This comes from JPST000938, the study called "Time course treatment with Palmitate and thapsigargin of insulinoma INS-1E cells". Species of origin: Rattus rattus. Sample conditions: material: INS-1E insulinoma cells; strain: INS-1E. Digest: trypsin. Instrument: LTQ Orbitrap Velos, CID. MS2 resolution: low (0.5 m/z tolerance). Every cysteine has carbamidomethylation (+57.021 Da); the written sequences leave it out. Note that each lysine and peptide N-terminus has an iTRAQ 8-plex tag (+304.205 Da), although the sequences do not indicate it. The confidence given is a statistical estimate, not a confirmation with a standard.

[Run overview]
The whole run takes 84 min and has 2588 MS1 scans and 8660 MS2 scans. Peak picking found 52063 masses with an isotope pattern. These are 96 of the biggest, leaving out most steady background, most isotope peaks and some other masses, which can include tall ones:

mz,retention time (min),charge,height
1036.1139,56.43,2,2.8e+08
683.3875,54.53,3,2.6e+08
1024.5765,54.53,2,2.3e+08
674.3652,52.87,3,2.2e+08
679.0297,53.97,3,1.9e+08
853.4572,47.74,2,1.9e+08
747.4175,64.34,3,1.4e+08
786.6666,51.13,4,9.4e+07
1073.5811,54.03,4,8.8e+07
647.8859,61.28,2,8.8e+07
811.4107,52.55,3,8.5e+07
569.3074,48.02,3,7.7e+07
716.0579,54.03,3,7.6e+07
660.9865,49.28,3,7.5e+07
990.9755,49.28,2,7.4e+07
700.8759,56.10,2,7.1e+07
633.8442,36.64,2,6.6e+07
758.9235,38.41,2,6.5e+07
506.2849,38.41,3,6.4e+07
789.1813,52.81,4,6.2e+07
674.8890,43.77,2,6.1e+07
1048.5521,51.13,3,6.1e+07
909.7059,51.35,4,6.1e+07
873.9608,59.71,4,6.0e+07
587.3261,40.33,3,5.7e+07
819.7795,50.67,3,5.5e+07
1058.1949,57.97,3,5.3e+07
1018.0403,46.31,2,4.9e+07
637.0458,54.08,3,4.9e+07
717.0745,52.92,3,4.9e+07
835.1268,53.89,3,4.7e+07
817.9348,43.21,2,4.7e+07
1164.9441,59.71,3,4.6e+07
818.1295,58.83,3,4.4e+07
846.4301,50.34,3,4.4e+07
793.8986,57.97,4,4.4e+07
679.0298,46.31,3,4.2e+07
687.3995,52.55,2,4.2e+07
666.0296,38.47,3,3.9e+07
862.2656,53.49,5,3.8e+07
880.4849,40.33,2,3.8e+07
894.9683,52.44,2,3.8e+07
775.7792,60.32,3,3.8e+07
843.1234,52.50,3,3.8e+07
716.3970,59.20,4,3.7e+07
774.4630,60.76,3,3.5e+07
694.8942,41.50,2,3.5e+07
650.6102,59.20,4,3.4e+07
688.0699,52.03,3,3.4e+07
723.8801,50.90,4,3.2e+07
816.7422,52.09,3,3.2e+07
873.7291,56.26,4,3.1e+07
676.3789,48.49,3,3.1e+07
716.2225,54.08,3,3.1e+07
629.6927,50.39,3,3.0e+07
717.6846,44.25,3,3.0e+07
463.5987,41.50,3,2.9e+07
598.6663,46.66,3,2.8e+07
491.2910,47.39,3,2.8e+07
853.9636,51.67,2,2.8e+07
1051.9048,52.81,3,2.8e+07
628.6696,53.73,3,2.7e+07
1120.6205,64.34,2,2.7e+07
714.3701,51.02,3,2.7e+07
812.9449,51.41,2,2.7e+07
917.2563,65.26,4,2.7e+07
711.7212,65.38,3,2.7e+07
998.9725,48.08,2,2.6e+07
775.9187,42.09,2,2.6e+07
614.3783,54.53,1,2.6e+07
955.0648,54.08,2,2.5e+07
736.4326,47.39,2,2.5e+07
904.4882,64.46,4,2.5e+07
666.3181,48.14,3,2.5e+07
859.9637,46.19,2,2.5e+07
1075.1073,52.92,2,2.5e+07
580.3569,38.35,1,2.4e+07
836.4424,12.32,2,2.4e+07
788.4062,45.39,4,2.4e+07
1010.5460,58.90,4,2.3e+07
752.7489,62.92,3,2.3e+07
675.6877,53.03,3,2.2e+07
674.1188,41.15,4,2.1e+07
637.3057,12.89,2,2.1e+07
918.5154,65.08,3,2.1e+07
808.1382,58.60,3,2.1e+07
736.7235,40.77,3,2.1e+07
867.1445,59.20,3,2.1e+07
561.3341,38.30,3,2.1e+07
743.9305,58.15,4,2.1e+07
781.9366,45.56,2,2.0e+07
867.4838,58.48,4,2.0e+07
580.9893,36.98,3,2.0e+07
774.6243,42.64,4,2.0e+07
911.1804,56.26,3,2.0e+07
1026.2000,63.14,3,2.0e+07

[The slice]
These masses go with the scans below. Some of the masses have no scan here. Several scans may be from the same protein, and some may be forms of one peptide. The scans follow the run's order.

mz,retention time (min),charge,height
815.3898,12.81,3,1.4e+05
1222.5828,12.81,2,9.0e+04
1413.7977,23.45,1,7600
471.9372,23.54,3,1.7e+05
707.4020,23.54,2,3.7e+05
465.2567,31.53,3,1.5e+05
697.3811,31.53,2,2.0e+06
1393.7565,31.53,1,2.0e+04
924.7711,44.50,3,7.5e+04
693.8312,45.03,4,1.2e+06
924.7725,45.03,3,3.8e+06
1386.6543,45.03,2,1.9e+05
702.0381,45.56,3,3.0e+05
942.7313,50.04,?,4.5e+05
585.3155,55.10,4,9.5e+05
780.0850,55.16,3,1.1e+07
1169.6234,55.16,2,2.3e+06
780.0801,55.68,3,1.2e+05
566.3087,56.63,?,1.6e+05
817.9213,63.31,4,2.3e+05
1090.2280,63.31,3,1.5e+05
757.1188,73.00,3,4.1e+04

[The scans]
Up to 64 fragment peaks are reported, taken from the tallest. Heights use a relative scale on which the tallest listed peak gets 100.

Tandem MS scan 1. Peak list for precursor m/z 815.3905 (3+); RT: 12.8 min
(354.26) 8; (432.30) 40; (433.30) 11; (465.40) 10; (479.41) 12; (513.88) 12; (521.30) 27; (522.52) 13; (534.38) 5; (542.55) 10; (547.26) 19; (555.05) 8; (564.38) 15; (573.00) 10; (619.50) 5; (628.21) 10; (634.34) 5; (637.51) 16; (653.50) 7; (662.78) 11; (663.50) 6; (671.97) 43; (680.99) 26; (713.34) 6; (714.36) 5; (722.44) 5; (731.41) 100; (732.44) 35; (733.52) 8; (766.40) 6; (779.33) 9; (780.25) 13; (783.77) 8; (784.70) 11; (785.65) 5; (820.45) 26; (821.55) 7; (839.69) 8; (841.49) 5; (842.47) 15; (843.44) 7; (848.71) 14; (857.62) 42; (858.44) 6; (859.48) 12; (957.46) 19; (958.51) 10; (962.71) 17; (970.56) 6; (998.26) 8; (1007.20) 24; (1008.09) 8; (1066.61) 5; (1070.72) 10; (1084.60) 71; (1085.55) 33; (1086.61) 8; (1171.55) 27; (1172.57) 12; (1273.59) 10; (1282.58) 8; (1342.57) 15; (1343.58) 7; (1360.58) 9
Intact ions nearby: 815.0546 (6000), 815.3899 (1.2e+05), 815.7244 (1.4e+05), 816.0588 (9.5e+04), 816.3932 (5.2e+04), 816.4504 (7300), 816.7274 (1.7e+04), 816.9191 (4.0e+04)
Assignment: SEPSDHSTQSPQQPSN[+0.9840]GSLR (98%)
Labelled peaks:
(354.26) 8 = ?; (432.30) 40 = y(4); (433.30) 11 = y(4) isotope; (465.40) 10 = ?; (479.41) 12 = b(6)++; (513.88) 12 = ?; (521.30) 27 = b(2); (522.52) 13 = ?; (534.38) 5 = ?; (542.55) 10 = y(15)+++ or y(10)++; (547.26) 19 = y(5); (555.05) 8 = ?; (564.38) 15 = ?; (573.00) 10 = ?; (619.50) 5 = ?; (628.21) 10 = ?; (634.34) 5 = y(6); (637.51) 16 = b(9)++; (653.50) 7 = ?; (662.78) 11 = ?; (663.50) 6 = ?; (671.97) 43 = b(10)-H2O++; (680.99) 26 = b(10)++; (713.34) 6 = y(7)-H2O; (714.36) 5 = ?; (722.44) 5 = ?; (731.41) 100 = y(7); (732.44) 35 = y(7) isotope; (733.52) 8 = ?; (766.40) 6 = ?; (779.33) 9 = ?; (780.25) 13 = ?; (783.77) 8 = ?; (784.70) 11 = ?; (785.65) 5 = ?; (820.45) 26 = b(5); (821.55) 7 = b(5) isotope; (839.69) 8 = ?; (841.49) 5 = y(8)-H2O; (842.47) 15 = y(8)-NH3; (843.44) 7 = y(8)-NH3 isotope; (848.71) 14 = ?; (857.62) 42 = b(13)++; (858.44) 6 = ?; (859.48) 12 = y(8); (957.46) 19 = b(6); (958.51) 10 = b(6) isotope; (962.71) 17 = y(18)++; (970.56) 6 = y(9)-NH3; (998.26) 8 = ?; (1007.20) 24 = b(16)++; (1008.09) 8 = ?; (1066.61) 5 = y(10)-H2O; (1070.72) 10 = ?; (1084.60) 71 = y(10); (1085.55) 33 = y(10) isotope; (1086.61) 8 = ?; (1171.55) 27 = y(11); (1172.57) 12 = y(11) isotope; (1273.59) 10 = b(9); (1282.58) 8 = y(12)-NH3; (1342.57) 15 = ?; (1343.58) 7 = ?; (1360.58) 9 = b(10)

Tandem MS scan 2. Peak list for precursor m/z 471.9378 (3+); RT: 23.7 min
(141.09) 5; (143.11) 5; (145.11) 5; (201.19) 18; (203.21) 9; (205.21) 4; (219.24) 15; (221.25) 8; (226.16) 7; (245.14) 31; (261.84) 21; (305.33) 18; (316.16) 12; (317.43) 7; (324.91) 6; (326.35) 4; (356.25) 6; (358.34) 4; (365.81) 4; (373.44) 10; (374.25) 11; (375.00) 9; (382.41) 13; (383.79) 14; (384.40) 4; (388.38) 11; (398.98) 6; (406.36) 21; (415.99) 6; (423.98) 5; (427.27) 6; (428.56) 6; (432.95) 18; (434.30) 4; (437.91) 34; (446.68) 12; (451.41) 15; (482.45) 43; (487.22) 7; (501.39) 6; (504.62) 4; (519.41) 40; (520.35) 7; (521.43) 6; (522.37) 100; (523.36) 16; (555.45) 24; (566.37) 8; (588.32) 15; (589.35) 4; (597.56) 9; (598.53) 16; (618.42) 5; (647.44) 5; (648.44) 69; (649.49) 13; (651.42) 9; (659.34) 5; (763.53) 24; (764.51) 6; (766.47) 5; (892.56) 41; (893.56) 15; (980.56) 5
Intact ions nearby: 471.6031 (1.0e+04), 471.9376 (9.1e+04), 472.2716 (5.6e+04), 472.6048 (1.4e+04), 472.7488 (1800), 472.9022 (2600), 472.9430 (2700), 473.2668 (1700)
Assignment: TLEDEAK (99%)
Labelled peaks:
(141.09) 5 = ?; (143.11) 5 = ?; (145.11) 5 = ?; (201.19) 18 = ?; (203.21) 9 = ?; (205.21) 4 = ?; (219.24) 15 = ?; (221.25) 8 = ?; (226.16) 7 = ?; (245.14) 31 = ?; (261.84) 21 = y(2)++; (305.33) 18 = ?; (316.16) 12 = ?; (317.43) 7 = ?; (324.91) 6 = ?; (326.35) 4 = y(3)++; (356.25) 6 = ?; (358.34) 4 = ?; (365.81) 4 = ?; (373.44) 10 = b(4)-H2O++; (374.25) 11 = ?; (375.00) 9 = y(4)-H2O++; (382.41) 13 = b(4)++; (383.79) 14 = y(4)++; (384.40) 4 = ?; (388.38) 11 = ?; (398.98) 6 = ?; (406.36) 21 = b(1); (415.99) 6 = ?; (423.98) 5 = ?; (427.27) 6 = ?; (428.56) 6 = ?; (432.95) 18 = ?; (434.30) 4 = ?; (437.91) 34 = b(5)-H2O++; (446.68) 12 = b(5)++; (451.41) 15 = y(1); (482.45) 43 = b(6)++; (487.22) 7 = ?; (501.39) 6 = b(2)-H2O; (504.62) 4 = ?; (519.41) 40 = b(2); (520.35) 7 = b(2) isotope; (521.43) 6 = ?; (522.37) 100 = y(2); (523.36) 16 = y(2) isotope; (555.45) 24 = ?; (566.37) 8 = ?; (588.32) 15 = ?; (589.35) 4 = ?; (597.56) 9 = ?; (598.53) 16 = ?; (618.42) 5 = ?; (647.44) 5 = ?; (648.44) 69 = b(3); (649.49) 13 = b(3) isotope; (651.42) 9 = y(3); (659.34) 5 = ?; (763.53) 24 = b(4); (764.51) 6 = b(4) isotope; (766.47) 5 = y(4); (892.56) 41 = b(5); (893.56) 15 = b(5) isotope; (980.56) 5 = ?

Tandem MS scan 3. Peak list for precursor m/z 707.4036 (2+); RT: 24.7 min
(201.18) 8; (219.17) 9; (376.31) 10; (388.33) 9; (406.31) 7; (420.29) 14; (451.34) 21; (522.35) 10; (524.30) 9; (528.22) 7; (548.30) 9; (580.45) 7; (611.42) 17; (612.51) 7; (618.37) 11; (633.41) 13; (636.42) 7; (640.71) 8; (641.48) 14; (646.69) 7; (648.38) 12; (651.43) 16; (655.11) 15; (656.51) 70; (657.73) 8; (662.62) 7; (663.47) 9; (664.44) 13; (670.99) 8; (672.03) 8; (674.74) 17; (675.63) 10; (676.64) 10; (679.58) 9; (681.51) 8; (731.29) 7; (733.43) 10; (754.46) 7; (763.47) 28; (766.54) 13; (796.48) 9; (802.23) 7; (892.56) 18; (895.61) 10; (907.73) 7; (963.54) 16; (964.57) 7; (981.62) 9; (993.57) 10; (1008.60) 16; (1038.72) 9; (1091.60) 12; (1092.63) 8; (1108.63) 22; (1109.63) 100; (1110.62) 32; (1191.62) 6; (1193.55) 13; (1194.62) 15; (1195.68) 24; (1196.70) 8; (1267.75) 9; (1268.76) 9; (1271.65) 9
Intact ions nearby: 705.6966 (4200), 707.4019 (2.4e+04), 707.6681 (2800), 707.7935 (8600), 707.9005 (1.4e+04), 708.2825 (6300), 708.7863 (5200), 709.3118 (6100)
Same neutral mass as scan 2, in a different charge state. The peaks in common include scan 2's b(1), b(3), b(4), b(5), y(1), y(2), y(3) and y(4).
Assignment: TLEDEAK (99%)
Labelled peaks:
(201.18) 8 = ?; (219.17) 9 = ?; (376.31) 10 = ?; (388.33) 9 = ?; (406.31) 7 = b(1); (420.29) 14 = ?; (451.34) 21 = y(1); (522.35) 10 = y(2); (524.30) 9 = ?; (528.22) 7 = ?; (548.30) 9 = ?; (580.45) 7 = ?; (611.42) 17 = ?; (612.51) 7 = ?; (618.37) 11 = ?; (633.41) 13 = y(3)-H2O; (636.42) 7 = ?; (640.71) 8 = ?; (641.48) 14 = ?; (646.69) 7 = ?; (648.38) 12 = b(3); (651.43) 16 = y(3); (655.11) 15 = ?; (656.51) 70 = ?; (657.73) 8 = ?; (662.62) 7 = ?; (663.47) 9 = ?; (664.44) 13 = ?; (670.99) 8 = ?; (672.03) 8 = ?; (674.74) 17 = ?; (675.63) 10 = ?; (676.64) 10 = ?; (679.58) 9 = ?; (681.51) 8 = ?; (731.29) 7 = ?; (733.43) 10 = ?; (754.46) 7 = ?; (763.47) 28 = b(4); (766.54) 13 = y(4); (796.48) 9 = ?; (802.23) 7 = ?; (892.56) 18 = b(5); (895.61) 10 = y(5); (907.73) 7 = ?; (963.54) 16 = b(6); (964.57) 7 = b(6) isotope; (981.62) 9 = ?; (993.57) 10 = ?; (1008.60) 16 = y(6); (1038.72) 9 = ?; (1091.60) 12 = ?; (1092.63) 8 = ?; (1108.63) 22 = ?; (1109.63) 100 = ?; (1110.62) 32 = ?; (1191.62) 6 = ?; (1193.55) 13 = ?; (1194.62) 15 = ?; (1195.68) 24 = ?; (1196.70) 8 = ?; (1267.75) 9 = ?; (1268.76) 9 = ?; (1271.65) 9 = ?

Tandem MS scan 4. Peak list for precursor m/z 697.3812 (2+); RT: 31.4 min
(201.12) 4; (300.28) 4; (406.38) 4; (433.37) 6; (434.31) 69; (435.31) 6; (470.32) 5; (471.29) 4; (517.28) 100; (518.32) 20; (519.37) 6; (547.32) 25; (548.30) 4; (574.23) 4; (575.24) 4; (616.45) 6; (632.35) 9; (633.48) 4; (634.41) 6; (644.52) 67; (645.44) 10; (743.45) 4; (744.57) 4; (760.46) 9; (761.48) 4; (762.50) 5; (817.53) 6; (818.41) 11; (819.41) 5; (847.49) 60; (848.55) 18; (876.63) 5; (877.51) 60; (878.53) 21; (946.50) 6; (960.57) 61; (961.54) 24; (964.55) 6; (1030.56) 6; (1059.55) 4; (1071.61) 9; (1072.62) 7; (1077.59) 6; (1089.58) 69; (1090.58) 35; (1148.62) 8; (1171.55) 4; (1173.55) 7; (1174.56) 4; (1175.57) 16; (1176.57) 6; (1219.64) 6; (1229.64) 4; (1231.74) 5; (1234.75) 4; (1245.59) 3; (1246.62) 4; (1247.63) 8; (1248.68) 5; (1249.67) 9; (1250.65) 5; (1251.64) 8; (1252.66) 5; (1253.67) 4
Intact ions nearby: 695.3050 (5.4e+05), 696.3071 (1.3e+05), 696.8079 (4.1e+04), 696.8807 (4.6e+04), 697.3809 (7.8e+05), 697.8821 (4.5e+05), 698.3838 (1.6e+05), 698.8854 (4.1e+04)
Assignment: EISQDSLAAR (99%)
Labelled peaks:
(201.12) 4 = ?; (300.28) 4 = y(3)-NH3; (406.38) 4 = a(1); (433.37) 6 = ?; (434.31) 69 = b(1); (435.31) 6 = b(1) isotope; (470.32) 5 = ?; (471.29) 4 = ?; (517.28) 100 = y(5); (518.32) 20 = y(5) isotope; (519.37) 6 = ?; (547.32) 25 = b(2); (548.30) 4 = b(2) isotope; (574.23) 4 = ?; (575.24) 4 = ?; (616.45) 6 = b(3)-H2O; (632.35) 9 = y(6); (633.48) 4 = y(6) isotope; (634.41) 6 = b(3); (644.52) 67 = ?; (645.44) 10 = ?; (743.45) 4 = y(7)-NH3; (744.57) 4 = b(4)-H2O; (760.46) 9 = y(7); (761.48) 4 = y(7) isotope; (762.50) 5 = b(4); (817.53) 6 = ?; (818.41) 11 = ?; (819.41) 5 = ?; (847.49) 60 = y(8); (848.55) 18 = y(8) isotope; (876.63) 5 = ?; (877.51) 60 = b(5); (878.53) 21 = b(5) isotope; (946.50) 6 = b(6)-H2O; (960.57) 61 = y(9); (961.54) 24 = y(9) isotope; (964.55) 6 = b(6); (1030.56) 6 = ?; (1059.55) 4 = b(7)-H2O; (1071.61) 9 = ?; (1072.62) 7 = ?; (1077.59) 6 = b(7); (1089.58) 69 = ?; (1090.58) 35 = ?; (1148.62) 8 = b(8); (1171.55) 4 = ?; (1173.55) 7 = ?; (1174.56) 4 = ?; (1175.57) 16 = ?; (1176.57) 6 = ?; (1219.64) 6 = b(9); (1229.64) 4 = ?; (1231.74) 5 = ?; (1234.75) 4 = ?; (1245.59) 3 = ?; (1246.62) 4 = ?; (1247.63) 8 = ?; (1248.68) 5 = ?; (1249.67) 9 = ?; (1250.65) 5 = ?; (1251.64) 8 = ?; (1252.66) 5 = ?; (1253.67) 4 = ?

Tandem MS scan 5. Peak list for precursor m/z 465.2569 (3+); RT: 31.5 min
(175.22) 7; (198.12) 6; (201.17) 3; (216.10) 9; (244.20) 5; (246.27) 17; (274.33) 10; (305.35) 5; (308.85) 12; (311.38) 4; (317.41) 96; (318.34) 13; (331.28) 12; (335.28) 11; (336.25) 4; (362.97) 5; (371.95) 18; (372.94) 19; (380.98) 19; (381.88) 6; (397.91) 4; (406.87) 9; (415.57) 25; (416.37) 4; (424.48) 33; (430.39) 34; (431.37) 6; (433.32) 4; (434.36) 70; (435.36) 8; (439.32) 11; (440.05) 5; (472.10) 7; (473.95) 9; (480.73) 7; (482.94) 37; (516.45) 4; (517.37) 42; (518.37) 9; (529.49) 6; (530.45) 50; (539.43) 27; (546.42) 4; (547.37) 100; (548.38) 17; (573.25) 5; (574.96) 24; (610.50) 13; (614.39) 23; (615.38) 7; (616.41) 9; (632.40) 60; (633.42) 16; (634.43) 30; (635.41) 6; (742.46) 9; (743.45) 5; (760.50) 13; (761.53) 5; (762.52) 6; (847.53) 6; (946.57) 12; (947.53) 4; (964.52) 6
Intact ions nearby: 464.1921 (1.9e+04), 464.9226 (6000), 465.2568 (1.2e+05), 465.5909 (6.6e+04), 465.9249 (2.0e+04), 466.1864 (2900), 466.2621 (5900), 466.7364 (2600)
Same neutral mass as scan 4, in a different charge state and at about the same time. The peaks in common include scan 4's b(2), b(3), b(4), b(6), y(5), y(6), y(7) and y(8).
Assignment: EISQDSLAAR (99%)
Labelled peaks:
(175.22) 7 = y(1); (198.12) 6 = ?; (201.17) 3 = ?; (216.10) 9 = ?; (244.20) 5 = ?; (246.27) 17 = y(2); (274.33) 10 = b(2)++; (305.35) 5 = ?; (308.85) 12 = ?; (311.38) 4 = ?; (317.41) 96 = ?; (318.34) 13 = ?; (331.28) 12 = ?; (335.28) 11 = ?; (336.25) 4 = ?; (362.97) 5 = ?; (371.95) 18 = y(7)-H2O++; (372.94) 19 = ?; (380.98) 19 = y(7)++; (381.88) 6 = ?; (397.91) 4 = ?; (406.87) 9 = ?; (415.57) 25 = ?; (416.37) 4 = ?; (424.48) 33 = y(8)++; (430.39) 34 = y(4); (431.37) 6 = y(4) isotope; (433.32) 4 = ?; (434.36) 70 = b(1); (435.36) 8 = b(1) isotope; (439.32) 11 = b(5)++; (440.05) 5 = ?; (472.10) 7 = ?; (473.95) 9 = b(6)-H2O++; (480.73) 7 = ?; (482.94) 37 = b(6)++; (516.45) 4 = ?; (517.37) 42 = y(5); (518.37) 9 = y(5) isotope; (529.49) 6 = b(2)-H2O; (530.45) 50 = b(7)-H2O++; (539.43) 27 = b(7)++; (546.42) 4 = ?; (547.37) 100 = b(2); (548.38) 17 = b(2) isotope; (573.25) 5 = ?; (574.96) 24 = b(8)++; (610.50) 13 = b(9)++; (614.39) 23 = y(6)-H2O; (615.38) 7 = ?; (616.41) 9 = b(3)-H2O; (632.40) 60 = y(6); (633.42) 16 = y(6) isotope; (634.43) 30 = b(3); (635.41) 6 = b(3) isotope; (742.46) 9 = y(7)-H2O; (743.45) 5 = ?; (760.50) 13 = y(7); (761.53) 5 = y(7) isotope; (762.52) 6 = b(4); (847.53) 6 = y(8); (946.57) 12 = b(6)-H2O; (947.53) 4 = ?; (964.52) 6 = b(6)

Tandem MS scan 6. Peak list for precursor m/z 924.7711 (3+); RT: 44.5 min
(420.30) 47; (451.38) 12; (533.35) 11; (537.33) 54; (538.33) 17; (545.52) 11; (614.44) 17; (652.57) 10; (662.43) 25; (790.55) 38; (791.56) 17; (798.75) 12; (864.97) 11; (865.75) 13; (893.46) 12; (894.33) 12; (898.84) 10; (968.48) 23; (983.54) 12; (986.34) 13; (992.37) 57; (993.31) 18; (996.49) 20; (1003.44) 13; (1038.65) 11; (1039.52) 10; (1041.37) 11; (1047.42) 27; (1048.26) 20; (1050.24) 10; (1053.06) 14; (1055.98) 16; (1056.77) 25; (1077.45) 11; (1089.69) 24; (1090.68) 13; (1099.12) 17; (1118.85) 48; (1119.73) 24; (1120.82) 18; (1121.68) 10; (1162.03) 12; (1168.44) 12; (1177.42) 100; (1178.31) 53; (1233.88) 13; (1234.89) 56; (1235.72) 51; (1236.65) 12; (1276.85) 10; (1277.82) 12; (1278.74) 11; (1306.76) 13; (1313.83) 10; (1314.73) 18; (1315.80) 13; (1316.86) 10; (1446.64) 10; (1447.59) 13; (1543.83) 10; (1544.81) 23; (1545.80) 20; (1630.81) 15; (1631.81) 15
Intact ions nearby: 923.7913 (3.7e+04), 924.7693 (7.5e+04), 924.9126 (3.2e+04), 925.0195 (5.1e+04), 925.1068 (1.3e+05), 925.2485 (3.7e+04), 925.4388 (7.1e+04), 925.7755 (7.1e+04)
Assignment: DLEQPPYRYESSSYTDQFSR (99%)
Labelled peaks:
(420.30) 47 = b(1); (451.38) 12 = ?; (533.35) 11 = b(2); (537.33) 54 = y(4); (538.33) 17 = y(4) isotope; (545.52) 11 = ?; (614.44) 17 = ?; (652.57) 10 = b(8)++; (662.43) 25 = b(3); (790.55) 38 = b(4); (791.56) 17 = b(4) isotope; (798.75) 12 = b(10)++; (864.97) 11 = ?; (865.75) 13 = ?; (893.46) 12 = ?; (894.33) 12 = ?; (898.84) 10 = ?; (968.48) 23 = ?; (983.54) 12 = ?; (986.34) 13 = ?; (992.37) 57 = y(16)++; (993.31) 18 = ?; (996.49) 20 = ?; (1003.44) 13 = y(8); (1038.65) 11 = ?; (1039.52) 10 = ?; (1041.37) 11 = ?; (1047.42) 27 = ?; (1048.26) 20 = ?; (1050.24) 10 = ?; (1053.06) 14 = ?; (1055.98) 16 = y(17)++; (1056.77) 25 = ?; (1077.45) 11 = ?; (1089.69) 24 = ?; (1090.68) 13 = ?; (1099.12) 17 = ?; (1118.85) 48 = b(16)++; (1119.73) 24 = ?; (1120.82) 18 = ?; (1121.68) 10 = ?; (1162.03) 12 = ?; (1168.44) 12 = ?; (1177.42) 100 = y(19)++ or y(10); (1178.31) 53 = ?; (1233.88) 13 = ?; (1234.89) 56 = ?; (1235.72) 51 = ?; (1236.65) 12 = ?; (1276.85) 10 = ?; (1277.82) 12 = ?; (1278.74) 11 = ?; (1306.76) 13 = ?; (1313.83) 10 = ?; (1314.73) 18 = ?; (1315.80) 13 = ?; (1316.86) 10 = ?; (1446.64) 10 = ?; (1447.59) 13 = ?; (1543.83) 10 = ?; (1544.81) 23 = ?; (1545.80) 20 = ?; (1630.81) 15 = ?; (1631.81) 15 = ?

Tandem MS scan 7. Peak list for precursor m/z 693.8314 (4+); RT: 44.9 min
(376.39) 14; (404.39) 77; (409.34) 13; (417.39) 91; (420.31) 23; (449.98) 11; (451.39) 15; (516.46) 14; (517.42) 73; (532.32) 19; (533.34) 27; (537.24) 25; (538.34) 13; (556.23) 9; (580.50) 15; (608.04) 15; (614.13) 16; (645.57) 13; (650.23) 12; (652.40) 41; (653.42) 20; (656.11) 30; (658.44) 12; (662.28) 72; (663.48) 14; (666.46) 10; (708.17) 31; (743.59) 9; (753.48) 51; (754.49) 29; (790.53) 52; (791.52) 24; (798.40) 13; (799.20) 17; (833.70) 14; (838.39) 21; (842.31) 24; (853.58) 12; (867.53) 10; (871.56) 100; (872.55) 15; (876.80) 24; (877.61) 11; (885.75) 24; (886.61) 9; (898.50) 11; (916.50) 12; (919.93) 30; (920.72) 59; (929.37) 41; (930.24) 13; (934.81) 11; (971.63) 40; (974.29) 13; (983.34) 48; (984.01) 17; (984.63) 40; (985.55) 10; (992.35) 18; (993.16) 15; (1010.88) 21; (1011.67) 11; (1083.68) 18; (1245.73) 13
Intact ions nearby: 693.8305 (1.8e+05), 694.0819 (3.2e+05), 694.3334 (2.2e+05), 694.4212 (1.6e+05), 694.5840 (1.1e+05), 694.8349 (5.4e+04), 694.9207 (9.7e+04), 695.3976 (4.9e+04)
Same neutral mass as scan 6, at another charge and at about the same time. Recurring here: that scan's b(1), b(2), b(4), b(10)++ and y(16)++.
Assignment: DLEQPPYRYESSSYTDQFSR (99%)
Labelled peaks:
(376.39) 14 = ?; (404.39) 77 = ?; (409.34) 13 = y(3); (417.39) 91 = ?; (420.31) 23 = b(1); (449.98) 11 = ?; (451.39) 15 = ?; (516.46) 14 = ?; (517.42) 73 = ?; (532.32) 19 = ?; (533.34) 27 = b(2); (537.24) 25 = ?; (538.34) 13 = ?; (556.23) 9 = ?; (580.50) 15 = ?; (608.04) 15 = ?; (614.13) 16 = ?; (645.57) 13 = ?; (650.23) 12 = ?; (652.40) 41 = y(5); (653.42) 20 = y(5) isotope; (656.11) 30 = ?; (658.44) 12 = ?; (662.28) 72 = ?; (663.48) 14 = ?; (666.46) 10 = ?; (708.17) 31 = ?; (743.59) 9 = ?; (753.48) 51 = y(6); (754.49) 29 = y(6) isotope; (790.53) 52 = b(4); (791.52) 24 = b(4) isotope; (798.40) 13 = b(10)++; (799.20) 17 = ?; (833.70) 14 = ?; (838.39) 21 = ?; (842.31) 24 = b(11)++; (853.58) 12 = ?; (867.53) 10 = ?; (871.56) 100 = ?; (872.55) 15 = ?; (876.80) 24 = ?; (877.61) 11 = ?; (885.75) 24 = b(12)++; (886.61) 9 = ?; (898.50) 11 = y(7)-H2O; (916.50) 12 = y(7); (919.93) 30 = ?; (920.72) 59 = ?; (929.37) 41 = b(13)++; (930.24) 13 = ?; (934.81) 11 = ?; (971.63) 40 = ?; (974.29) 13 = ?; (983.34) 48 = ?; (984.01) 17 = ?; (984.63) 40 = b(6); (985.55) 10 = ?; (992.35) 18 = y(16)++; (993.16) 15 = ?; (1010.88) 21 = b(14)++; (1011.67) 11 = ?; (1083.68) 18 = ?; (1245.73) 13 = ?

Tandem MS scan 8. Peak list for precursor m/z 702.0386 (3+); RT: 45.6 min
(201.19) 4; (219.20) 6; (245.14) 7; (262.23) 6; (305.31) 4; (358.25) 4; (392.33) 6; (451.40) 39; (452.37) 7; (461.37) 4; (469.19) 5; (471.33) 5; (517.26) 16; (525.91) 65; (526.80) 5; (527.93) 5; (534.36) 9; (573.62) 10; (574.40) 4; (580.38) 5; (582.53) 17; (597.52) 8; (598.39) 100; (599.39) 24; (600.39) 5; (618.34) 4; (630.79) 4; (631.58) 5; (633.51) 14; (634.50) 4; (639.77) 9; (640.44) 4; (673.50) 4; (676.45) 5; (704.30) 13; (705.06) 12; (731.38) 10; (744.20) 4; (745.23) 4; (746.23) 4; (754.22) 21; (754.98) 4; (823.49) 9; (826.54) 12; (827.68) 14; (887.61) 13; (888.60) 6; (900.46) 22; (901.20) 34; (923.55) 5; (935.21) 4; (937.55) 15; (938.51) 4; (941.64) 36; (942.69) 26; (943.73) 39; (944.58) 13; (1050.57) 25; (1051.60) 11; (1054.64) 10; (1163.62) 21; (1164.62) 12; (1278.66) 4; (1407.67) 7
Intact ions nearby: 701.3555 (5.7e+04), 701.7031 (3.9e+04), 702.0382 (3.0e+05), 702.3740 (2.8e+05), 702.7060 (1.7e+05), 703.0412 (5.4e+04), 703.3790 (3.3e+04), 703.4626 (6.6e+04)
Assignment: SSSQENLLDEVM[+15.9949]K (99%)
Labelled peaks:
(201.19) 4 = ?; (219.20) 6 = ?; (245.14) 7 = ?; (262.23) 6 = ?; (305.31) 4 = ?; (358.25) 4 = ?; (392.33) 6 = b(1); (451.40) 39 = y(1); (452.37) 7 = y(1) isotope; (461.37) 4 = b(2)-H2O; (469.19) 5 = b(6)++; (471.33) 5 = y(5)++; (517.26) 16 = ?; (525.91) 65 = b(7)++; (526.80) 5 = ?; (527.93) 5 = y(6)++; (534.36) 9 = ?; (573.62) 10 = b(8)-H2O++; (574.40) 4 = ?; (580.38) 5 = y(2)-H2O; (582.53) 17 = b(8)++; (597.52) 8 = ?; (598.39) 100 = y(2); (599.39) 24 = y(2) isotope; (600.39) 5 = ?; (618.34) 4 = ?; (630.79) 4 = ?; (631.58) 5 = ?; (633.51) 14 = ?; (634.50) 4 = ?; (639.77) 9 = b(9)++; (640.44) 4 = ?; (673.50) 4 = ?; (676.45) 5 = b(4)-H2O; (704.30) 13 = b(10)++; (705.06) 12 = ?; (731.38) 10 = ?; (744.20) 4 = ?; (745.23) 4 = ?; (746.23) 4 = ?; (754.22) 21 = b(11)++; (754.98) 4 = ?; (823.49) 9 = b(5); (826.54) 12 = y(4); (827.68) 14 = b(12)++; (887.61) 13 = ?; (888.60) 6 = ?; (900.46) 22 = ?; (901.20) 34 = ?; (923.55) 5 = y(5)-H2O; (935.21) 4 = ?; (937.55) 15 = b(6); (938.51) 4 = b(6) isotope; (941.64) 36 = y(5); (942.69) 26 = y(5) isotope; (943.73) 39 = ?; (944.58) 13 = ?; (1050.57) 25 = b(7); (1051.60) 11 = b(7) isotope; (1054.64) 10 = y(6); (1163.62) 21 = b(8); (1164.62) 12 = b(8) isotope; (1278.66) 4 = b(9); (1407.67) 7 = b(10)

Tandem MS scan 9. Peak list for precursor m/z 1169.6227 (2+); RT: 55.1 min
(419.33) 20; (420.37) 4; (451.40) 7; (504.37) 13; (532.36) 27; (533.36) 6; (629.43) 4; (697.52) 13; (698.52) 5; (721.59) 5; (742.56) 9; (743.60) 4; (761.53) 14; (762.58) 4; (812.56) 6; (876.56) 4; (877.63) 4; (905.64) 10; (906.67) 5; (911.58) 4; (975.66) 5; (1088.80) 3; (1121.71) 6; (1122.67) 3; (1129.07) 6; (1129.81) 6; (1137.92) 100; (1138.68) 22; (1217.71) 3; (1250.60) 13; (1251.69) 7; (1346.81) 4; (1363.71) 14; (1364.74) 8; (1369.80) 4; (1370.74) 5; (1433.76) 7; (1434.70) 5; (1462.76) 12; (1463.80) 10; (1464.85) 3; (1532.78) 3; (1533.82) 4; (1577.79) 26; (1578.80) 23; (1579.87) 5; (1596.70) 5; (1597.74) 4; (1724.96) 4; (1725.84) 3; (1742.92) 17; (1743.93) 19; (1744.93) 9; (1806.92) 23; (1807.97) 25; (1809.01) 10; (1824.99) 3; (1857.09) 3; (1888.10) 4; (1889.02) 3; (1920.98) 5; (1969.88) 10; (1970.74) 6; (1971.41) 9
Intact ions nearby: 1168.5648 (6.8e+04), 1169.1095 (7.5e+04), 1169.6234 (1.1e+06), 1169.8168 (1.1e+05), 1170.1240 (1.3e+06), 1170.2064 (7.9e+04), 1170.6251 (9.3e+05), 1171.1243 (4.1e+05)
Assignment: NLPIYSEEIVDM[+15.9949]YK (99%)
Labelled peaks:
(419.33) 20 = b(1); (420.37) 4 = b(1) isotope; (451.40) 7 = y(1); (504.37) 13 = a(2); (532.36) 27 = b(2); (533.36) 6 = b(2) isotope; (629.43) 4 = b(3); (697.52) 13 = ?; (698.52) 5 = ?; (721.59) 5 = ?; (742.56) 9 = b(4); (743.60) 4 = b(4) isotope; (761.53) 14 = y(3); (762.58) 4 = y(3) isotope; (812.56) 6 = ?; (876.56) 4 = y(4); (877.63) 4 = ?; (905.64) 10 = b(5); (906.67) 5 = b(5) isotope; (911.58) 4 = ?; (975.66) 5 = ?; (1088.80) 3 = y(6); (1121.71) 6 = b(7); (1122.67) 3 = b(7) isotope; (1129.07) 6 = ?; (1129.81) 6 = ?; (1137.92) 100 = ?; (1138.68) 22 = ?; (1217.71) 3 = y(7); (1250.60) 13 = b(8); (1251.69) 7 = b(8) isotope; (1346.81) 4 = ?; (1363.71) 14 = b(9); (1364.74) 8 = b(9) isotope; (1369.80) 4 = ?; (1370.74) 5 = ?; (1433.76) 7 = y(9); (1434.70) 5 = y(9) isotope; (1462.76) 12 = b(10); (1463.80) 10 = b(10) isotope; (1464.85) 3 = ?; (1532.78) 3 = ?; (1533.82) 4 = ?; (1577.79) 26 = b(11); (1578.80) 23 = b(11) isotope; (1579.87) 5 = ?; (1596.70) 5 = y(10); (1597.74) 4 = y(10) isotope; (1724.96) 4 = b(12); (1725.84) 3 = b(12) isotope; (1742.92) 17 = ?; (1743.93) 19 = ?; (1744.93) 9 = ?; (1806.92) 23 = y(12); (1807.97) 25 = y(12) isotope; (1809.01) 10 = ?; (1824.99) 3 = ?; (1857.09) 3 = ?; (1888.10) 4 = b(13); (1889.02) 3 = b(13) isotope; (1920.98) 5 = ?; (1969.88) 10 = ?; (1970.74) 6 = ?; (1971.41) 9 = ?

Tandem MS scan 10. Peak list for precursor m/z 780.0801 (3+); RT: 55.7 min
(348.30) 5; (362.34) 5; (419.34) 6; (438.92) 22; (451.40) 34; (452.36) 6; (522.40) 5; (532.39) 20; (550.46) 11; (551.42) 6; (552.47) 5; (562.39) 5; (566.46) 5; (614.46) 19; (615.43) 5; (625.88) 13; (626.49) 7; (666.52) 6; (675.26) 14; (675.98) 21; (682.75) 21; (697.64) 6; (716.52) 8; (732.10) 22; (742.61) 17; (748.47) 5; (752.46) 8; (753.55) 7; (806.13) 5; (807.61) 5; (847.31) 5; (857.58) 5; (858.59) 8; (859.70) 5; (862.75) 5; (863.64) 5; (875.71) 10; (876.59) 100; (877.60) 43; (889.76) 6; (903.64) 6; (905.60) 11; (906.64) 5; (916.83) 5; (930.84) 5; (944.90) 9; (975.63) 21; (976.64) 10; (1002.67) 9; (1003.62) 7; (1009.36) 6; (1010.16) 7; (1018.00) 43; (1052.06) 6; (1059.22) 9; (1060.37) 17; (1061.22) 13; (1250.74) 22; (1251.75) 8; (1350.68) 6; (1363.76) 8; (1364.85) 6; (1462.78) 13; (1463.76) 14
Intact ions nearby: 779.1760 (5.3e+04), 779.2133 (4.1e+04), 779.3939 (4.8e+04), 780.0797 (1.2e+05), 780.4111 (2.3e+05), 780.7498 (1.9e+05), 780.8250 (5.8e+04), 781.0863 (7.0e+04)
Same neutral mass as scan 9, at another charge. The peaks in common include that scan's b(2), b(4), b(5), b(8), b(9), b(10), y(1) and y(4).
Assignment: NLPIYSEEIVDM[+15.9949]YK (90%)
Labelled peaks:
(348.30) 5 = ?; (362.34) 5 = ?; (419.34) 6 = b(1); (438.92) 22 = y(4)++; (451.40) 34 = y(1); (452.36) 6 = y(1) isotope; (522.40) 5 = ?; (532.39) 20 = b(2); (550.46) 11 = ?; (551.42) 6 = ?; (552.47) 5 = ?; (562.39) 5 = ?; (566.46) 5 = ?; (614.46) 19 = y(2); (615.43) 5 = y(2) isotope; (625.88) 13 = b(8)++; (626.49) 7 = ?; (666.52) 6 = ?; (675.26) 14 = ?; (675.98) 21 = ?; (682.75) 21 = b(9)++; (697.64) 6 = ?; (716.52) 8 = ?; (732.10) 22 = b(10)++; (742.61) 17 = b(4); (748.47) 5 = ?; (752.46) 8 = ?; (753.55) 7 = ?; (806.13) 5 = ?; (807.61) 5 = ?; (847.31) 5 = ?; (857.58) 5 = ?; (858.59) 8 = y(4)-H2O; (859.70) 5 = y(4)-H2O isotope; (862.75) 5 = ?; (863.64) 5 = ?; (875.71) 10 = ?; (876.59) 100 = y(4); (877.60) 43 = y(4) isotope; (889.76) 6 = ?; (903.64) 6 = ?; (905.60) 11 = b(5); (906.64) 5 = b(5) isotope; (916.83) 5 = ?; (930.84) 5 = ?; (944.90) 9 = b(13)++; (975.63) 21 = y(5); (976.64) 10 = y(5) isotope; (1002.67) 9 = ?; (1003.62) 7 = ?; (1009.36) 6 = ?; (1010.16) 7 = ?; (1018.00) 43 = ?; (1052.06) 6 = ?; (1059.22) 9 = ?; (1060.37) 17 = ?; (1061.22) 13 = ?; (1250.74) 22 = b(8); (1251.75) 8 = b(8) isotope; (1350.68) 6 = ?; (1363.76) 8 = b(9); (1364.85) 6 = b(9) isotope; (1462.78) 13 = b(10); (1463.76) 14 = b(10) isotope

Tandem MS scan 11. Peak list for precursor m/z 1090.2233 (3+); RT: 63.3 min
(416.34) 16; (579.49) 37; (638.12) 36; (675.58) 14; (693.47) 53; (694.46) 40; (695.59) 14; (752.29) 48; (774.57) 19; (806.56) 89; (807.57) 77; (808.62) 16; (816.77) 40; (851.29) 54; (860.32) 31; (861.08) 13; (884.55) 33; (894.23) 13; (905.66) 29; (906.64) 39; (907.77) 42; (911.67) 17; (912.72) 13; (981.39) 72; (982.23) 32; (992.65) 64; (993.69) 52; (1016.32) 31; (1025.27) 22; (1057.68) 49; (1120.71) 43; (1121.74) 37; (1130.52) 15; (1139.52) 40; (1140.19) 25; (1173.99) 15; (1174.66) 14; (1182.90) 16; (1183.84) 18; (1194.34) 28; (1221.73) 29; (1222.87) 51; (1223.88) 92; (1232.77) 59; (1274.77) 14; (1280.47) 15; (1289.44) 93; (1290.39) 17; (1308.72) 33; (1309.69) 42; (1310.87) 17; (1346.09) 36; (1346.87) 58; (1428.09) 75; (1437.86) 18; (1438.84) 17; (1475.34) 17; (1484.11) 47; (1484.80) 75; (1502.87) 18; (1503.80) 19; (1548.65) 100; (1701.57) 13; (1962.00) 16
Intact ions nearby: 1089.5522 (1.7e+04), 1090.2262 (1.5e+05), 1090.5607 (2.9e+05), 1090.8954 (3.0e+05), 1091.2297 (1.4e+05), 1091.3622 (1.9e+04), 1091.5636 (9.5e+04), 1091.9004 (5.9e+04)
Assignment: LEQVHFSELDESLESTQSVLNYLQR (99%)
Labelled peaks:
(416.34) 16 = y(3); (579.49) 37 = y(4); (638.12) 36 = b(8)++; (675.58) 14 = b(3); (693.47) 53 = y(5); (694.46) 40 = ?; (695.59) 14 = ?; (752.29) 48 = b(10)++; (774.57) 19 = b(4); (806.56) 89 = y(6); (807.57) 77 = ?; (808.62) 16 = ?; (816.77) 40 = b(11)++; (851.29) 54 = ?; (860.32) 31 = b(12)++; (861.08) 13 = ?; (884.55) 33 = ?; (894.23) 13 = ?; (905.66) 29 = y(7); (906.64) 39 = ?; (907.77) 42 = b(13)-H2O++; (911.67) 17 = b(5); (912.72) 13 = ?; (981.39) 72 = b(14)++; (982.23) 32 = ?; (992.65) 64 = y(8); (993.69) 52 = y(8) isotope; (1016.32) 31 = ?; (1025.27) 22 = ?; (1057.68) 49 = ?; (1120.71) 43 = y(9); (1121.74) 37 = y(9) isotope; (1130.52) 15 = b(17)-H2O++ or b(17)-NH3++; (1139.52) 40 = b(17)++; (1140.19) 25 = ?; (1173.99) 15 = ?; (1174.66) 14 = ?; (1182.90) 16 = b(18)++; (1183.84) 18 = ?; (1194.34) 28 = ?; (1221.73) 29 = y(10); (1222.87) 51 = ?; (1223.88) 92 = ?; (1232.77) 59 = ?; (1274.77) 14 = b(8); (1280.47) 15 = ?; (1289.44) 93 = ?; (1290.39) 17 = ?; (1308.72) 33 = y(11); (1309.69) 42 = ?; (1310.87) 17 = ?; (1346.09) 36 = b(21)++; (1346.87) 58 = ?; (1428.09) 75 = ?; (1437.86) 18 = y(12); (1438.84) 17 = y(12) isotope; (1475.34) 17 = ?; (1484.11) 47 = b(23)++; (1484.80) 75 = b(10)-H2O; (1502.87) 18 = b(10); (1503.80) 19 = b(10) isotope; (1548.65) 100 = ?; (1701.57) 13 = ?; (1962.00) 16 = ?

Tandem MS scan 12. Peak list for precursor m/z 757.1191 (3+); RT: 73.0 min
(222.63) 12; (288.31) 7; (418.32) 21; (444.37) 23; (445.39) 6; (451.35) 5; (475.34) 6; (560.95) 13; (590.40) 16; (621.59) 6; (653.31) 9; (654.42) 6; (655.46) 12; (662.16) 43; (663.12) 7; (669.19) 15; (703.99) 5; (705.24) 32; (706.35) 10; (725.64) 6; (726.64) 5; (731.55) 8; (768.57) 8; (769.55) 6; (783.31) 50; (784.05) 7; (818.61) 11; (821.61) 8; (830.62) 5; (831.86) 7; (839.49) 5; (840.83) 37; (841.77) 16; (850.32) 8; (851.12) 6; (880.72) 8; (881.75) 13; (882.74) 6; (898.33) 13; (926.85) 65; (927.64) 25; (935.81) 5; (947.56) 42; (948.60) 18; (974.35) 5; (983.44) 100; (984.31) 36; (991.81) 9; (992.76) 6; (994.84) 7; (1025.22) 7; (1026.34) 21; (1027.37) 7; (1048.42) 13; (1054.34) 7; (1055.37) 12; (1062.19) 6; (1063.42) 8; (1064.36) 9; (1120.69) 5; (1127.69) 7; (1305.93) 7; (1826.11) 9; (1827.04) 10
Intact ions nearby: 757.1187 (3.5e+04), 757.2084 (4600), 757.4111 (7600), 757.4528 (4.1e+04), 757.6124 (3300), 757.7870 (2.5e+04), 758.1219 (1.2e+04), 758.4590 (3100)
Assignment: LGDDLEPTLLLLLDRLR (99%)
Labelled peaks:
(222.63) 12 = y(3)++; (288.31) 7 = y(2); (418.32) 21 = b(1); (444.37) 23 = y(3); (445.39) 6 = y(3) isotope; (451.35) 5 = ?; (475.34) 6 = b(2); (560.95) 13 = y(14)+++; (590.40) 16 = b(3); (621.59) 6 = ?; (653.31) 9 = y(11)-H2O++ or y(11)-NH3++; (654.42) 6 = ?; (655.46) 12 = y(5)-NH3; (662.16) 43 = y(11)++; (663.12) 7 = ?; (669.19) 15 = ?; (703.99) 5 = ?; (705.24) 32 = b(4); (706.35) 10 = b(4) isotope; (725.64) 6 = ?; (726.64) 5 = ?; (731.55) 8 = ?; (768.57) 8 = y(6)-NH3; (769.55) 6 = ?; (783.31) 50 = y(13)++; (784.05) 7 = ?; (818.61) 11 = b(5); (821.61) 8 = ?; (830.62) 5 = ?; (831.86) 7 = ?; (839.49) 5 = ?; (840.83) 37 = y(14)++; (841.77) 16 = ?; (850.32) 8 = ?; (851.12) 6 = ?; (880.72) 8 = y(7)-H2O; (881.75) 13 = ?; (882.74) 6 = ?; (898.33) 13 = y(15)++; (926.85) 65 = y(16)++; (927.64) 25 = ?; (935.81) 5 = ?; (947.56) 42 = b(6); (948.60) 18 = b(6) isotope; (974.35) 5 = ?; (983.44) 100 = ?; (984.31) 36 = ?; (991.81) 9 = b(15)++; (992.76) 6 = ?; (994.84) 7 = ?; (1025.22) 7 = ?; (1026.34) 21 = ?; (1027.37) 7 = ?; (1048.42) 13 = b(16)++; (1054.34) 7 = ?; (1055.37) 12 = ?; (1062.19) 6 = ?; (1063.42) 8 = ?; (1064.36) 9 = ?; (1120.69) 5 = ?; (1127.69) 7 = b(8)-H2O; (1305.93) 7 = y(11)-NH3; (1826.11) 9 = b(14); (1827.04) 10 = b(14) isotope

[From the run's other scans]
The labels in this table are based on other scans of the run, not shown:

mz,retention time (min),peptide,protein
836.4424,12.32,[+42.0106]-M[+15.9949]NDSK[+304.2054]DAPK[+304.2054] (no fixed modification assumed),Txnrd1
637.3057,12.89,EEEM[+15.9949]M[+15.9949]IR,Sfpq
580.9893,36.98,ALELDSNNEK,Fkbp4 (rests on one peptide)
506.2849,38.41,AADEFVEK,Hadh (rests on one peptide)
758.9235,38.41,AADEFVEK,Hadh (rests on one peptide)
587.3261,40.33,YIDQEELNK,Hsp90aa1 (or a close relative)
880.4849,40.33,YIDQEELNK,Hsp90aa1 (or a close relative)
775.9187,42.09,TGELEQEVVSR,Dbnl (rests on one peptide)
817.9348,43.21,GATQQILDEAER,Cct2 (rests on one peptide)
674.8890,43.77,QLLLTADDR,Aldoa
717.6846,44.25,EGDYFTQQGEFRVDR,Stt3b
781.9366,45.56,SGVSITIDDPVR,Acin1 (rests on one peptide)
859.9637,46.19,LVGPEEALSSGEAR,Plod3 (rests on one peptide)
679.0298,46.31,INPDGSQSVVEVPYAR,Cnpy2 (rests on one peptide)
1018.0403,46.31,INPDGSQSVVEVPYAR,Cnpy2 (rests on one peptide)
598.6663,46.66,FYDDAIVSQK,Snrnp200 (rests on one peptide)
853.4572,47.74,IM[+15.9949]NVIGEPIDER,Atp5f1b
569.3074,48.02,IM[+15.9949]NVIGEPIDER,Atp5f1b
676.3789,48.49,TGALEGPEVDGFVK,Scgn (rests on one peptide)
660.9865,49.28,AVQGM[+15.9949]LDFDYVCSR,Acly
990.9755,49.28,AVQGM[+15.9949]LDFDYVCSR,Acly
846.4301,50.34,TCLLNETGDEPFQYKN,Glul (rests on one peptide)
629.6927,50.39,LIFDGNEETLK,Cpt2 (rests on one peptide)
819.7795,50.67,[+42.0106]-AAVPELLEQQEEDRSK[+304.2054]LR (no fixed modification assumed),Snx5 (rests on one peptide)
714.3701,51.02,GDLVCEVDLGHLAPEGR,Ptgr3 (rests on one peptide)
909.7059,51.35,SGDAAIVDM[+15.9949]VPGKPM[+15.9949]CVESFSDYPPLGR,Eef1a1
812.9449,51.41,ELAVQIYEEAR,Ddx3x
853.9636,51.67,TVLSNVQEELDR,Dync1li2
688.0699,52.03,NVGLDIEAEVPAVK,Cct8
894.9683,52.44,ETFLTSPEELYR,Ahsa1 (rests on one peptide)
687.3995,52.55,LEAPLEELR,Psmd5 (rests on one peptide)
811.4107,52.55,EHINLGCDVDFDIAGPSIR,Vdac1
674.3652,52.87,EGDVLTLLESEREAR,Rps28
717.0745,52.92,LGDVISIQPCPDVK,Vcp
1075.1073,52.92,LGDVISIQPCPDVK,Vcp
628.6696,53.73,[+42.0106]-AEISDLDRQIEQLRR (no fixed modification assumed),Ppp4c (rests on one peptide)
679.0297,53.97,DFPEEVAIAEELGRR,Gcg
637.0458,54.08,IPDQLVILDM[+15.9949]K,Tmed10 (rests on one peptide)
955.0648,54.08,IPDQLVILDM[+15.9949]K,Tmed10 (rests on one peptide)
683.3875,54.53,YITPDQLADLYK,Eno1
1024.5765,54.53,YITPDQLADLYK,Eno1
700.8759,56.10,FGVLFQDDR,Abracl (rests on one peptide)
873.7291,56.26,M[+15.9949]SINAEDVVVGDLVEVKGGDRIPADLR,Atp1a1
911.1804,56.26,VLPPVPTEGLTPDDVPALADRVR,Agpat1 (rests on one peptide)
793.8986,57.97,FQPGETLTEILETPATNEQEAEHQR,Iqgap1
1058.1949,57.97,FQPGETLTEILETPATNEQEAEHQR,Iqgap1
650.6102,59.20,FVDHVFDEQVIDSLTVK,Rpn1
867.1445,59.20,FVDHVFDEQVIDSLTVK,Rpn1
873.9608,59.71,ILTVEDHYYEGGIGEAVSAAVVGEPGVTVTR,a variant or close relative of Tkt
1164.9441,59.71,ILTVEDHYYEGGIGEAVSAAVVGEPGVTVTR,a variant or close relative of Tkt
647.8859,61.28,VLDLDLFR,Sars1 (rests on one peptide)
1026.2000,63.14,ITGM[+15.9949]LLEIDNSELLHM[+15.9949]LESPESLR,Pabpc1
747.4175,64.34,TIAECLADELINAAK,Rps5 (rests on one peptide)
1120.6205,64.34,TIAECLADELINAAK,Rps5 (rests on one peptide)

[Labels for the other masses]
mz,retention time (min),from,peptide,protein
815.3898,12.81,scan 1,SEPSDHSTQSPQQPSN[+0.9840]GSLR,Tjp1
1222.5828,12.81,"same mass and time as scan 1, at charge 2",SEPSDHSTQSPQQPSN[+0.9840]GSLR,Tjp1
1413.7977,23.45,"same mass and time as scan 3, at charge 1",TLEDEAK,Myh9
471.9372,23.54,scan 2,TLEDEAK,Myh9
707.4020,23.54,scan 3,TLEDEAK,Myh9
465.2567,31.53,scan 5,EISQDSLAAR,Tjp1
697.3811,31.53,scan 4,EISQDSLAAR,Tjp1
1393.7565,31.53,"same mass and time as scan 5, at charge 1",EISQDSLAAR,Tjp1
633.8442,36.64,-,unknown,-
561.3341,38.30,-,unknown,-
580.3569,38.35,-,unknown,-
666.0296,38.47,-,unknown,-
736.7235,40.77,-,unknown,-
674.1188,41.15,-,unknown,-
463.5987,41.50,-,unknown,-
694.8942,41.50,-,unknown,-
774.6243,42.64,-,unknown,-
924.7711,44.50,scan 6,DLEQPPYRYESSSYTDQFSR,Tjp1
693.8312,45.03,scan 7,DLEQPPYRYESSSYTDQFSR,Tjp1
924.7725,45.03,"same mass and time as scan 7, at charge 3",DLEQPPYRYESSSYTDQFSR,Tjp1
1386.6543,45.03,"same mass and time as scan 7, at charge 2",DLEQPPYRYESSSYTDQFSR,Tjp1
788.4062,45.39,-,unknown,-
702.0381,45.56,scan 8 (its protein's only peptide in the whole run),SSSQENLLDEVM[+15.9949]K,Ccdc88a (rests on one peptide)
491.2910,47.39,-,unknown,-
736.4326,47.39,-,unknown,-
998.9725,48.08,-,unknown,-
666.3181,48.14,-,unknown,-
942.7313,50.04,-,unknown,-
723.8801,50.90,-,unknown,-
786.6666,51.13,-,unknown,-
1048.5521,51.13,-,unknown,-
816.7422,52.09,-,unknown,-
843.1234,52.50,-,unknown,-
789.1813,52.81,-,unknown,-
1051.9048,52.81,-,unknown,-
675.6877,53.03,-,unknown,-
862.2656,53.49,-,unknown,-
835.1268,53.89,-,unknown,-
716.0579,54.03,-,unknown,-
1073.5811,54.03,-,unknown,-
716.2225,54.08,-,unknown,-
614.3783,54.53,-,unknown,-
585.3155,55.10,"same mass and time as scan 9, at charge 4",NLPIYSEEIVDM[+15.9949]YK,Myh9
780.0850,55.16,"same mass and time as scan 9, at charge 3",NLPIYSEEIVDM[+15.9949]YK,Myh9
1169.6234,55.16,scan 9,NLPIYSEEIVDM[+15.9949]YK,Myh9
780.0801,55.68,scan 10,NLPIYSEEIVDM[+15.9949]YK,Myh9
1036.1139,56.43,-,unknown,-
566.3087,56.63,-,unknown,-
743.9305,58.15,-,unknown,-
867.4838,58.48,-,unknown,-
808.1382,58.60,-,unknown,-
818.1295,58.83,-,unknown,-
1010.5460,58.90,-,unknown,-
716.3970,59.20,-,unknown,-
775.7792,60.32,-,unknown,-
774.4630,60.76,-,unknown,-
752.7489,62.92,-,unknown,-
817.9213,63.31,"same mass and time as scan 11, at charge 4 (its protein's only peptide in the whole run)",LEQVHFSELDESLESTQSVLNYLQR,Sacs (rests on one peptide)
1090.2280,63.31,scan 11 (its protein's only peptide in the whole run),LEQVHFSELDESLESTQSVLNYLQR,Sacs (rests on one peptide)
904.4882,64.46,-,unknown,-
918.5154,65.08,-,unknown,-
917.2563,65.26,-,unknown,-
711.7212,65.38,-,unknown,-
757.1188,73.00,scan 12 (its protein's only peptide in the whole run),LGDDLEPTLLLLLDRLR,Cand2 (rests on one peptide)

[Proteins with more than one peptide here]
- Scans 1, 4, 5, 6 and 7: 3 peptides of Tight junction protein ZO-1 (Tjp1, A0A0G2K2P5, Rattus norvegicus). These scans cover residues 210-219, 320-339 and 1053-1072 of its 1765 residues.
- Scans 2, 3, 9 and 10: 2 peptides of Myosin-9 (Myh9, Q62812, Rattus norvegicus). These scans cover residues 126-139 and 1175-1181 of its 1961 residues.